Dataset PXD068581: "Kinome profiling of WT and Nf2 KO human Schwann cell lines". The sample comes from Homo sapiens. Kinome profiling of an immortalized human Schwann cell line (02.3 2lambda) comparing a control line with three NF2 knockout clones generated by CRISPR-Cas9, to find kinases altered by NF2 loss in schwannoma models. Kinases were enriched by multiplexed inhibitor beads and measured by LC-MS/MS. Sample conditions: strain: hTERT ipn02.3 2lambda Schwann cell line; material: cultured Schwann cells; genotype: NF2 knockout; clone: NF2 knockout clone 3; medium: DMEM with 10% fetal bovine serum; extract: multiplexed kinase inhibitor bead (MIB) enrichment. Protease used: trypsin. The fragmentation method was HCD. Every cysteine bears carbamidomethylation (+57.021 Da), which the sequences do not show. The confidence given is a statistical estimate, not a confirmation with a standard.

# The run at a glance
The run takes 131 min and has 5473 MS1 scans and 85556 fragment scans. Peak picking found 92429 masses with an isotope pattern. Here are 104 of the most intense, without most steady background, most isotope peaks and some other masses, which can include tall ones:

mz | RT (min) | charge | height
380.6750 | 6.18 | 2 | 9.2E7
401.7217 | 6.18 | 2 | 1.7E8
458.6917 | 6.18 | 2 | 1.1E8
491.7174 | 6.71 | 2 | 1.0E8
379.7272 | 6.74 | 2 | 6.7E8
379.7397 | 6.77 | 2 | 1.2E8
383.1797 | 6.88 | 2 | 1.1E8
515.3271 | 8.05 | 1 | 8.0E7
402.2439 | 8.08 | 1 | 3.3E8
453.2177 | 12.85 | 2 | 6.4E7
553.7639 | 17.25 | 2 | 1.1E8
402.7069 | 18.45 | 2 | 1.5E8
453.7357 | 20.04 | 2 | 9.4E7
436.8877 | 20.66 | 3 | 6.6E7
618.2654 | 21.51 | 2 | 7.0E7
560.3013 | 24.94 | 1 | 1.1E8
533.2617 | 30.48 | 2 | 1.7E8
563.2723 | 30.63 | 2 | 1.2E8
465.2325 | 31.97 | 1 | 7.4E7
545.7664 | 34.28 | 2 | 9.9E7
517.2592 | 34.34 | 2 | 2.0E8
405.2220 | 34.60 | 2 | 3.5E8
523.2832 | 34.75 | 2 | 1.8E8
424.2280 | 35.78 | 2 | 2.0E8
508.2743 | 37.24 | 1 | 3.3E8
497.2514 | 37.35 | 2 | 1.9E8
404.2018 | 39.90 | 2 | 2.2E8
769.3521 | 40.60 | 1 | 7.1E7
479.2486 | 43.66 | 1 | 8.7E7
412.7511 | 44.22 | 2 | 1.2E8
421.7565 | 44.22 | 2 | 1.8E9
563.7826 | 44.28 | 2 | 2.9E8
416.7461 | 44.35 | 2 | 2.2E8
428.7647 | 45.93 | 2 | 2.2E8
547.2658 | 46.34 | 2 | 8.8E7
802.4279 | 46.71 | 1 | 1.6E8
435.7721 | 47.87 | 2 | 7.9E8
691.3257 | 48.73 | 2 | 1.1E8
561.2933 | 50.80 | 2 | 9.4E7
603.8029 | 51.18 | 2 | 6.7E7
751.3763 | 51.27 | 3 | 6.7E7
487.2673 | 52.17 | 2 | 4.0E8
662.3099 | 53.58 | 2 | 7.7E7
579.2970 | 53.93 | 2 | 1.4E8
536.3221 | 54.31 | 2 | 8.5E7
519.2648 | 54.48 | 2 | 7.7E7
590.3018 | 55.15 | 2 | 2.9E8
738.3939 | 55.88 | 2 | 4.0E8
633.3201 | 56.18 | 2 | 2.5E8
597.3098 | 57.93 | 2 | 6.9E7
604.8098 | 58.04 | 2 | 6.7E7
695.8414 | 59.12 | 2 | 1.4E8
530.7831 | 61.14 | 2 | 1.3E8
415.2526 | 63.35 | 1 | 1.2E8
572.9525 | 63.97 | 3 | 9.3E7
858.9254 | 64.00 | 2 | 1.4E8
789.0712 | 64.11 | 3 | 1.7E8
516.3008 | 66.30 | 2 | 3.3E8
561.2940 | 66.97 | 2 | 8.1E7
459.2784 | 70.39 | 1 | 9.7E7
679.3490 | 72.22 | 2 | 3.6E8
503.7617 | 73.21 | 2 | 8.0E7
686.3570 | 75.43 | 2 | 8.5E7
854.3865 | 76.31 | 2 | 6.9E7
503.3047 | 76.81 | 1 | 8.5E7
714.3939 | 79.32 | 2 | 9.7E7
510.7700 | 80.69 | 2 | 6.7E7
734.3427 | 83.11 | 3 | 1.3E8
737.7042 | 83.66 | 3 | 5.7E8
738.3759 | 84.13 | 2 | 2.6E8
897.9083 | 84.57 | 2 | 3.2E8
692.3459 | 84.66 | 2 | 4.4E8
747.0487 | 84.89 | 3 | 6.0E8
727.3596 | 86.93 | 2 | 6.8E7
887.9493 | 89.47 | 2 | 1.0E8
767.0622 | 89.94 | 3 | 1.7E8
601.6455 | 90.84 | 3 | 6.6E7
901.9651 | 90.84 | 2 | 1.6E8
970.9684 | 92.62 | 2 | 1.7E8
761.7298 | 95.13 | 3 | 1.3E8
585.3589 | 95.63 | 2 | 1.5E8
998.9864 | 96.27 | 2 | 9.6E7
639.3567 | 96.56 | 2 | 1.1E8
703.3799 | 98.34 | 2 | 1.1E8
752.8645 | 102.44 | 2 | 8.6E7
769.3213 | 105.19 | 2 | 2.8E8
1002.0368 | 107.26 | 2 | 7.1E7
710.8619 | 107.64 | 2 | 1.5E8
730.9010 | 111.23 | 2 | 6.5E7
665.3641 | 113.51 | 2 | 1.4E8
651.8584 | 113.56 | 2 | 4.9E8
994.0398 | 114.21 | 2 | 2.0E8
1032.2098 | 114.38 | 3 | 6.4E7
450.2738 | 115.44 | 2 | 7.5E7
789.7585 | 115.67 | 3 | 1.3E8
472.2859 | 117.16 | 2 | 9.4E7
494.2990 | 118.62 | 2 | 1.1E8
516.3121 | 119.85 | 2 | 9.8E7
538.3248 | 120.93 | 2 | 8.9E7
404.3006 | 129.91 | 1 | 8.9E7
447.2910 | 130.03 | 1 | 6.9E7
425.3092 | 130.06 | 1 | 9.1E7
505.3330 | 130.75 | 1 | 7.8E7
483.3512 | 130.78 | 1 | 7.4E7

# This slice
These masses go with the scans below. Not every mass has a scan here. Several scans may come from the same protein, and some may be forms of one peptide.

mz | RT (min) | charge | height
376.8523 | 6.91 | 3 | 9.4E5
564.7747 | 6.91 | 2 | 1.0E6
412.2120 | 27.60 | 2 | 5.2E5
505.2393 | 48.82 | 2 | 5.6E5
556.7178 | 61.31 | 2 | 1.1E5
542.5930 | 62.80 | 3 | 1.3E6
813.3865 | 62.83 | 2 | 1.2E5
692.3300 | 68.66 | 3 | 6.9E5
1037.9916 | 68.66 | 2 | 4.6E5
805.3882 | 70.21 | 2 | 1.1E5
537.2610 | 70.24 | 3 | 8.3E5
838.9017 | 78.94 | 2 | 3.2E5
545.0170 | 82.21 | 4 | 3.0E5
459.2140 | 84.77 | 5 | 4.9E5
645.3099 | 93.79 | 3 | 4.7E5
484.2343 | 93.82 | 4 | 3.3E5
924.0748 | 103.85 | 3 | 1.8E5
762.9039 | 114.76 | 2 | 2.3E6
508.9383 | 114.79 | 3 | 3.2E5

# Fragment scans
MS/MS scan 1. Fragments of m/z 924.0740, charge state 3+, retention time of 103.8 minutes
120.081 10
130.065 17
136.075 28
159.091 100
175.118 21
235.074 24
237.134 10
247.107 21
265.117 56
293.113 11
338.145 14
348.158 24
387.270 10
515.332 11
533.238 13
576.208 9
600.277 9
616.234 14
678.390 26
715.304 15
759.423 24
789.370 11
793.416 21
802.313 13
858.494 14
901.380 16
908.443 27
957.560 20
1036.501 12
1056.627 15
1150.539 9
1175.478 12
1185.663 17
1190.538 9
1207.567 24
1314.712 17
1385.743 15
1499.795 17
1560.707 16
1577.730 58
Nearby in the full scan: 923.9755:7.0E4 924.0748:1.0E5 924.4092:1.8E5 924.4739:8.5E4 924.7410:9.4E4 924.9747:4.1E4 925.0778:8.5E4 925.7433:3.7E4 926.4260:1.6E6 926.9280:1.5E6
Sequence: EYWDYEAHVPSWGNQDDYQLVR
P(correct): 0.99
Ions assigned:
* 136.075 = Y immonium
* 159.091 = W immonium
* 175.118 = y1
* 237.134 = internal HV
* 265.117 = a2
* 293.113 = b2
* 338.145 = internal EAH
* 387.270 = y3
* 515.332 = y4
* 576.208 = b4-H2O
* 678.390 = y5
* 789.370 = y13^2+
* 793.416 = y6
* 908.443 = y7
* 1036.501 = y8
* 1150.539 = y9
* 1175.478 = b9-H2O
* 1190.538 = y10-NH3
* 1207.567 = y10
* 1560.707 = y13-NH3
* 1577.730 = y13
Probable co-eluting peptide: M[+15.9949]SINAEEVVVGDLVEVK, 2+, precursor 923.98. Ions: b2 235.074, b3 348.158, b5 533.238, y7 759.423, y8 858.494, y9 957.560, y10 1056.627, y11 1185.663, y12 1314.712, y13 1385.743, y14 1499.795

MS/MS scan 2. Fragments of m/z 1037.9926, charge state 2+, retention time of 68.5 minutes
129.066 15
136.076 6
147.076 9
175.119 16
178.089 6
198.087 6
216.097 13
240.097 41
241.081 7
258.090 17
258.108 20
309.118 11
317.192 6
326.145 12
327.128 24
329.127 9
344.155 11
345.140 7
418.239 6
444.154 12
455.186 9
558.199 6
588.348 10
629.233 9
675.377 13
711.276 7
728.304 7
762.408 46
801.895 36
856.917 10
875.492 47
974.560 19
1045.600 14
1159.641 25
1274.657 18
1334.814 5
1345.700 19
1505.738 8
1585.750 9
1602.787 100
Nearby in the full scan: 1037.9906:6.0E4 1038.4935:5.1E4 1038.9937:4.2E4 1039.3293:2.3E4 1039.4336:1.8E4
Sequence: EQSQPCADNAVLSSGLTAAR
P(correct): 0.99
Ions assigned:
* 175.119 = y1
* 198.087 = internal QS-H2O
* 216.097 = internal QS
* 240.097 = b2-H2O
* 241.081 = b2-NH3
* 258.090 = internal PC
* 258.108 = b2
* 317.192 = y3
* 326.145 = internal QSQ-H2O
* 327.128 = b3-H2O
* 329.127 = internal PCA
* 344.155 = internal QSQ
* 345.140 = b3
* 418.239 = y4
* 444.154 = internal PCAD
* 455.186 = b4-H2O
* 558.199 = internal PCADN
* 588.348 = y6
* 629.233 = internal PCADNA
* 675.377 = y7
* 762.408 = y8
* 801.895 = y16^2+
* 856.917 = y17-H2O^2+
* 875.492 = y9
* 974.560 = y10
* 1045.600 = y11
* 1159.641 = y12
* 1274.657 = y13
* 1345.700 = y14
* 1505.738 = y15
* 1585.750 = y16-NH3
* 1602.787 = y16

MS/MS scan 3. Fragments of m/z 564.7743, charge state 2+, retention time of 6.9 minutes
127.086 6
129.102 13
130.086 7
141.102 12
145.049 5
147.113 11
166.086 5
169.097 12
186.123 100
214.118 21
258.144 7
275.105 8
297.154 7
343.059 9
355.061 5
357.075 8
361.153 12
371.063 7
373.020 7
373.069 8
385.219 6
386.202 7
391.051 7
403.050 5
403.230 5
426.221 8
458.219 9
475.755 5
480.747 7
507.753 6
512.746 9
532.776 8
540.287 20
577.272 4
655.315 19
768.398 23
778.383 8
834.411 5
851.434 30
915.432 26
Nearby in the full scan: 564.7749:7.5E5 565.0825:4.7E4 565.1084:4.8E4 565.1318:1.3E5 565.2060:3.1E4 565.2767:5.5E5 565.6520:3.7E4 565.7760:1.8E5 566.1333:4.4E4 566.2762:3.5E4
Sequence: NVM[+15.9949]IDHQQK
P(correct): 0.99
Ions assigned:
* 129.102 = y1-H2O
* 130.086 = y1-NH3
* 147.113 = y1
* 186.123 = a2
* 214.118 = b2
* 258.144 = y2-NH3
* 297.154 = b3-CH4SO
* 361.153 = b3
* 385.219 = y3-H2O
* 386.202 = y3-NH3
* 403.230 = y3
* 426.221 = y7-CH4SO^2+
* 458.219 = y7^2+
* 475.755 = y8-CH4SO^2+
* 507.753 = y8^2+
* 532.776 = parent-CH4SO^2+
* 540.287 = y4
* 655.315 = y5
* 768.398 = y6
* 851.434 = y7-CH4SO
* 915.432 = y7

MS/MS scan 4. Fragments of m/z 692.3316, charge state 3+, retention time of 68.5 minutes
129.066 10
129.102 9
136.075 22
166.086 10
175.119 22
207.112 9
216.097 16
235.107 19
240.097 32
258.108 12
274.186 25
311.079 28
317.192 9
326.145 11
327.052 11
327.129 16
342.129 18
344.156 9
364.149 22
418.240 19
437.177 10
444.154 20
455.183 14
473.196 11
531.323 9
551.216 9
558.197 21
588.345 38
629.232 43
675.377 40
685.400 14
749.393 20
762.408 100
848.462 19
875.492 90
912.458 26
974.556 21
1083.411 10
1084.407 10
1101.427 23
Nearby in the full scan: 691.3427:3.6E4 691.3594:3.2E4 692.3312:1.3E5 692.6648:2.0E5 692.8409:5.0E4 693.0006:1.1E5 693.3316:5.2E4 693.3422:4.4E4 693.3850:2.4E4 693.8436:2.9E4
The same neutral mass as scan 2, in a different charge state and at about the same time. Recurring here: scan 2's y1, y3, y4, y6, y7, y8, y9 and y10.
Sequence: EQSQPCADNAVLSSGLTAAR
P(correct): 0.99
Ions assigned:
* 175.119 = y1
* 216.097 = internal QS
* 240.097 = b2-H2O
* 258.108 = b2
* 317.192 = y3
* 326.145 = internal QSQ-H2O
* 327.129 = b3-H2O
* 344.156 = internal QSQ
* 418.240 = y4
* 444.154 = internal PCAD
* 455.183 = b4-H2O
* 473.196 = b4
* 531.323 = y5
* 558.197 = internal PCADN
* 588.345 = y6
* 629.232 = internal PCADNA
* 675.377 = y7
* 762.408 = y8
* 875.492 = y9
* 974.556 = y10
* 1083.411 = b10-H2O
* 1084.407 = b10-NH3
* 1101.427 = b10

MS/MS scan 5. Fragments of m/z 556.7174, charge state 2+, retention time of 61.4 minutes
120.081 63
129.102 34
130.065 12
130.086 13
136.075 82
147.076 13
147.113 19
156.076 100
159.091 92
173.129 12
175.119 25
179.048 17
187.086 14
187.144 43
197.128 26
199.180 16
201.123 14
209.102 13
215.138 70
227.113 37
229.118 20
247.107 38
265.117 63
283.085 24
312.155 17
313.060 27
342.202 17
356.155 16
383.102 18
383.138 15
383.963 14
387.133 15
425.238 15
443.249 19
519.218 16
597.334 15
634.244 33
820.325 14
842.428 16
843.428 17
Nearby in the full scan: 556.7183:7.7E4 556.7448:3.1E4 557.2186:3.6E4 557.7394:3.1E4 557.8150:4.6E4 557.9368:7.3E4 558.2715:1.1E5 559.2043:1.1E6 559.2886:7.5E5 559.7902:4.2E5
Sequence: EYWDYEAH
P(correct): 0.99
Ions assigned:
* 136.075 = Y immonium
* 156.076 = y1
* 159.091 = W immonium
* 209.102 = y2-H2O
* 227.113 = y2
* 265.117 = a2
* 356.155 = y3
* 519.218 = y4
* 634.244 = y5
* 820.325 = y6

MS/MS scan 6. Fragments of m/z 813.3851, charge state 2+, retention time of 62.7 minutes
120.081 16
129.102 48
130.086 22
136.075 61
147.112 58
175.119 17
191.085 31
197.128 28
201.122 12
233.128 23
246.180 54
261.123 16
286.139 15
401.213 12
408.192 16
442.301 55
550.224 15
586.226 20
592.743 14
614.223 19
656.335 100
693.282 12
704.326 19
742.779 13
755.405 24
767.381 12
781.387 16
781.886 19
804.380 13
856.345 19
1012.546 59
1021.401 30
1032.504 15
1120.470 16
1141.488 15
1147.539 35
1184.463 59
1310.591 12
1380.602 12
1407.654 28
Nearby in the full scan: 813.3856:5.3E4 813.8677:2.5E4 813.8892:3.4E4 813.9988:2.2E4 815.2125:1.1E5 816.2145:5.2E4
Sequence: EAM[+15.9949]EHPYFYPVVK
P(correct): 0.90
Ions assigned:
* 120.081 = F immonium
* 129.102 = y1-H2O
* 130.086 = y1-NH3
* 136.075 = Y immonium
* 147.112 = y1
* 197.128 = internal PV
* 233.128 = internal PY-CO
* 246.180 = y2
* 261.123 = internal PY
* 408.192 = internal PYF
* 442.301 = y4
* 550.224 = b5-CH4SO
* 586.226 = a5
* 592.743 = b9^2+
* 614.223 = b5
* 781.387 = parent-CH4SO^2+
* 781.886 = parent-CH4SO^2+ isotope
* 804.380 = parent-H2O^2+
* 1012.546 = y8
* 1021.401 = b8
* 1120.470 = b9-CH4SO
* 1184.463 = b9
* 1380.602 = b11
* 1407.654 = y11-H2O

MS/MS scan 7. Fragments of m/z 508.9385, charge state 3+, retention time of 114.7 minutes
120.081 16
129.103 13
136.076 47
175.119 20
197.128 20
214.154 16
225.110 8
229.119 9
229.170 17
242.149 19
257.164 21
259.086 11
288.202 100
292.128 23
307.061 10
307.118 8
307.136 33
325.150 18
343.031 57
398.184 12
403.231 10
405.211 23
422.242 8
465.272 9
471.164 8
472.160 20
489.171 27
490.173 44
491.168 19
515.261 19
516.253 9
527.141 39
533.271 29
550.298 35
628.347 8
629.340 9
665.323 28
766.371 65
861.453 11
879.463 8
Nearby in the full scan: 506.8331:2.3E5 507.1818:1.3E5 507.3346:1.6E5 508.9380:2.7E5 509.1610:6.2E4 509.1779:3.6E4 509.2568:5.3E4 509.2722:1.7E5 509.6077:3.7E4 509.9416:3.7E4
Sequence: QLYQILTDFDIR
P(correct): 0.99
Ions assigned:
* 120.081 = F immonium
* 136.076 = Y immonium
* 175.119 = y1
* 214.154 = a2
* 229.119 = internal DI
* 242.149 = b2
* 288.202 = y2
* 292.128 = internal YQ
* 403.231 = y3
* 405.211 = b3
* 515.261 = b4-H2O
* 533.271 = b4
* 550.298 = y4
* 628.347 = b5-H2O
* 665.323 = y5
* 766.371 = y6
* 861.453 = y7-H2O
* 879.463 = y7

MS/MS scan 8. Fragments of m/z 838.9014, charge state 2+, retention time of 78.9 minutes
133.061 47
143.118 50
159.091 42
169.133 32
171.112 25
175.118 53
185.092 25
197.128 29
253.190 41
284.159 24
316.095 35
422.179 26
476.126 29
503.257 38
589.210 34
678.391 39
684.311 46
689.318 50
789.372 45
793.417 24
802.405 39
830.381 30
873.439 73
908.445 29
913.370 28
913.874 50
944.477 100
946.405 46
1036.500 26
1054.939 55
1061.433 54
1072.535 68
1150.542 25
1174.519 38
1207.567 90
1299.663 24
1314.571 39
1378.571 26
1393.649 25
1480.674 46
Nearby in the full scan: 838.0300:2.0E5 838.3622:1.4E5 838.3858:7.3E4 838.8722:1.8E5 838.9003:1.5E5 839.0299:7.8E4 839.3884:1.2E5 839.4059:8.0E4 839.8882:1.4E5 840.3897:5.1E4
Relative to scan 1, this peptide measures about 1093.41 Da lighter. The peaks in common include that scan's y1, y5, y6, y7, y8, y9, y10 and y13^2+.
Sequence: VPSWGNQDDYQLVR
P(correct): 0.99
Ions assigned:
* 159.091 = W immonium
* 169.133 = a2
* 175.118 = y1
* 197.128 = b2
* 284.159 = b3
* 678.391 = y5
* 789.372 = y13^2+
* 793.417 = y6
* 830.381 = parent-NH3^2+
* 908.445 = y7
* 1036.500 = y8
* 1150.542 = y9
* 1207.567 = y10
* 1393.649 = y11
* 1480.674 = y12

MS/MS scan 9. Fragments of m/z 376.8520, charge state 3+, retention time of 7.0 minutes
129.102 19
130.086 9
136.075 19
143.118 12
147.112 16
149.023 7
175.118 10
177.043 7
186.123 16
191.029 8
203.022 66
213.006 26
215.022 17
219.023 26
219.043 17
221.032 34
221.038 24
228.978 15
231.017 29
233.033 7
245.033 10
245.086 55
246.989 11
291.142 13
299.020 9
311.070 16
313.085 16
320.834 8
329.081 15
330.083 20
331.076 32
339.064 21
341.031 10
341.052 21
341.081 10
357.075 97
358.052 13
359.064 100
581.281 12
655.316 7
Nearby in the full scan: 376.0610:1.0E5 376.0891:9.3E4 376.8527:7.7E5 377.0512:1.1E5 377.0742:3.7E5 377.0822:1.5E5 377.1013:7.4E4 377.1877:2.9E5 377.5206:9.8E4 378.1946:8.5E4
Sequence: NVM[+15.9949]IDHQQK
P(correct): 0.35
Alternatives: something else (prob. 0.65)
Ions assigned:
* 129.102 = y1-H2O
* 130.086 = y1-NH3
* 147.112 = y1
* 186.123 = a2
* 655.316 = y5

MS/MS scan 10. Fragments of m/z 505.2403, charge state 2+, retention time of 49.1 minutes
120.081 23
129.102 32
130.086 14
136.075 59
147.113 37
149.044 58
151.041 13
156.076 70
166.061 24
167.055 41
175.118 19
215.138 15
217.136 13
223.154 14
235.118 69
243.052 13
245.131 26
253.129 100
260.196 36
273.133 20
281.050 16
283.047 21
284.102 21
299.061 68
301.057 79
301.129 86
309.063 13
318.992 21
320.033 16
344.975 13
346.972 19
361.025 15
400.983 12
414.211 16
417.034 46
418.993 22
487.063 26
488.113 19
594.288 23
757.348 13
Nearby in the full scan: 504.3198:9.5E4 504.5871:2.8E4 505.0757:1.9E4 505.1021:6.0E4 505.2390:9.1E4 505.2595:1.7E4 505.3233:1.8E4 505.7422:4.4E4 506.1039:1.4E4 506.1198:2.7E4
Sequence: YHIDLDPH
P(correct): 0.95
Ions assigned:
* 136.075 = Y immonium
* 156.076 = y1
* 235.118 = y2-H2O
* 253.129 = y2
* 273.133 = a2
* 301.129 = b2
* 414.211 = b3
* 757.348 = b6

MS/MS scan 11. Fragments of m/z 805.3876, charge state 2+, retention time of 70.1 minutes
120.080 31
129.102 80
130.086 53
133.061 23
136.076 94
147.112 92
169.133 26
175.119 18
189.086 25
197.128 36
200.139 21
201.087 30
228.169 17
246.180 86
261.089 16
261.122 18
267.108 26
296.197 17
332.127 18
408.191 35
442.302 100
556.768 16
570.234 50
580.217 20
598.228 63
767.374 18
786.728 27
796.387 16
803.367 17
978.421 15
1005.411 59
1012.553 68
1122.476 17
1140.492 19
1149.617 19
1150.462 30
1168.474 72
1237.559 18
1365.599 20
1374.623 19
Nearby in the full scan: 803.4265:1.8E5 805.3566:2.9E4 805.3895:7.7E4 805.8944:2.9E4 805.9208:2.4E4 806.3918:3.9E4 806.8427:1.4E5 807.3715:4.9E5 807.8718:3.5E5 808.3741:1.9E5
Relative to scan 6, the neutral mass is about 15.99 Da lighter. The peaks in common include that scan's y1, y2, y4 and y8. Shifted by that mass: that scan's b5 to 598.228, b8 to 1005.411, b9 to 1168.474.
Sequence: EAMEHPYFYPVVK
P(correct): 0.99
Ions assigned:
* 120.080 = F immonium
* 129.102 = y1-H2O
* 130.086 = y1-NH3
* 136.076 = Y immonium
* 147.112 = y1
* 169.133 = internal PV-CO
* 197.128 = internal PV
* 201.087 = b2
* 228.169 = y2-H2O
* 246.180 = y2
* 261.089 = internal ME
* 261.122 = internal PY
* 267.108 = internal EH
* 296.197 = internal PVV
* 332.127 = b3
* 408.191 = internal PYF
* 442.302 = y4
* 570.234 = a5
* 580.217 = b5-H2O
* 598.228 = b5
* 767.374 = internal PYFYPV
* 796.387 = parent-H2O^2+
* 1005.411 = b8
* 1012.553 = y8
* 1149.617 = y9
* 1150.462 = b9-H2O
* 1168.474 = b9

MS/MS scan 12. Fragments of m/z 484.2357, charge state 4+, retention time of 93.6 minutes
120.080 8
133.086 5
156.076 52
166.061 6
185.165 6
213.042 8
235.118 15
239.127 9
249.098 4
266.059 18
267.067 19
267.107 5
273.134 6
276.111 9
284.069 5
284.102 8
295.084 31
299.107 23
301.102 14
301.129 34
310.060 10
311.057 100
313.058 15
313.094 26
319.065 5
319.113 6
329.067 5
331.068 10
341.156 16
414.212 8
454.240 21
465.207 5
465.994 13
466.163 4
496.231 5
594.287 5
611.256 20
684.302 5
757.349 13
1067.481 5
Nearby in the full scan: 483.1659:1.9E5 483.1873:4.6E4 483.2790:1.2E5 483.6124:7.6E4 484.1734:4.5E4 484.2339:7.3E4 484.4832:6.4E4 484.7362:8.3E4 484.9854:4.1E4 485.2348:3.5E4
Compared with scan 10, this peptide measures about 924.45 Da heavier. Recurring here: that scan's b2, b3, b6 and y1.
Sequence: YHIDLDPHFNDILGQH
P(correct): 0.99
Ions assigned:
* 120.080 = F immonium
* 156.076 = y1
* 267.107 = y2-NH3
* 273.134 = a2
* 301.129 = b2
* 341.156 = y3
* 414.212 = b3
* 454.240 = y4
* 496.231 = b8^2+
* 611.256 = internal PHFND
* 684.302 = b11^2+
* 757.349 = b6

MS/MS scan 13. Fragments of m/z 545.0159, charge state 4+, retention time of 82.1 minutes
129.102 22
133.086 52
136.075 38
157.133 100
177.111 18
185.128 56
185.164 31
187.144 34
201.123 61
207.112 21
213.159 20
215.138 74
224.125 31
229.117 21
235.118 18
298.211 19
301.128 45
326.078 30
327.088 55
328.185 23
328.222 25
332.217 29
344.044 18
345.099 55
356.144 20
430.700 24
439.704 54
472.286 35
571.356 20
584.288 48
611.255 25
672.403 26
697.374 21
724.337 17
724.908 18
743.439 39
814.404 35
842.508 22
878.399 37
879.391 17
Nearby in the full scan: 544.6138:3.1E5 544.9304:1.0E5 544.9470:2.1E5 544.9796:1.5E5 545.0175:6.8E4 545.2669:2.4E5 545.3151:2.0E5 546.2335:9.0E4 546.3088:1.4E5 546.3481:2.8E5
Compared with scan 12, this peptide measures about 243.12 Da heavier. Recurring here: scan 12's b2. Shifted by that mass: scan 12's y3 to 584.288 (y5 here), y4 to 697.374 (y6 here).
Sequence: YHIDLDPHFNDILGQHSR
P(correct): 0.60
Alternatives: something else (prob. 0.40)
Ions assigned:
* 136.075 = Y immonium
* 301.128 = b2
* 584.288 = y5
* 697.374 = y6

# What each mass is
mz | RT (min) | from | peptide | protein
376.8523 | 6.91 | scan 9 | NVM[+15.9949]IDHQQK (only a guess) | CSNK2A2, if the peptide is right
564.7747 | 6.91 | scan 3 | NVM[+15.9949]IDHQQK | CSNK2A2
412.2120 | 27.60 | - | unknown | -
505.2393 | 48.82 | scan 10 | YHIDLDPH | CSNK2A2
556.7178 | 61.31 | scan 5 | EYWDYEAH | CSNK2A2
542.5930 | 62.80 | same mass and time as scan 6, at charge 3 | EAM[+15.9949]EHPYFYPVVK | CSNK2A2
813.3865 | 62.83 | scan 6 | EAM[+15.9949]EHPYFYPVVK | CSNK2A2
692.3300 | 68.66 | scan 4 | EQSQPCADNAVLSSGLTAAR | CSNK2A2
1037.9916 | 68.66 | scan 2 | EQSQPCADNAVLSSGLTAAR | CSNK2A2
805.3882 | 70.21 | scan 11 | EAMEHPYFYPVVK | CSNK2A2
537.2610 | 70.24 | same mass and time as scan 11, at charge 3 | EAMEHPYFYPVVK | CSNK2A2
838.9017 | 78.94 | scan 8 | VPSWGNQDDYQLVR | CSNK2A2
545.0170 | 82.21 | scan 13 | YHIDLDPHFNDILGQHSR (uncertain) | CSNK2A2, if the peptide is right
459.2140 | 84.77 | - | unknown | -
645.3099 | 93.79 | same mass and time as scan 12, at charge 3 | YHIDLDPHFNDILGQH | CSNK2A2
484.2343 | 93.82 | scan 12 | YHIDLDPHFNDILGQH | CSNK2A2
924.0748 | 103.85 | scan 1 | EYWDYEAHVPSWGNQDDYQLVR | CSNK2A2
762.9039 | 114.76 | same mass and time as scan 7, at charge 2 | QLYQILTDFDIR | CSNK2A2
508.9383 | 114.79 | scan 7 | QLYQILTDFDIR | CSNK2A2

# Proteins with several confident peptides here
- Scans 1, 2, 3, 4, 5, 6, 7, 8, 10, 11 and 12: 9 peptides of Casein kinase II subunit alpha' (CSNK2A2, P19784). These scans cover residues 23-44, 124-135, 162-170, 262-277 and 318-350 of its 350 residues. Scans 9 and 13 may belong here too.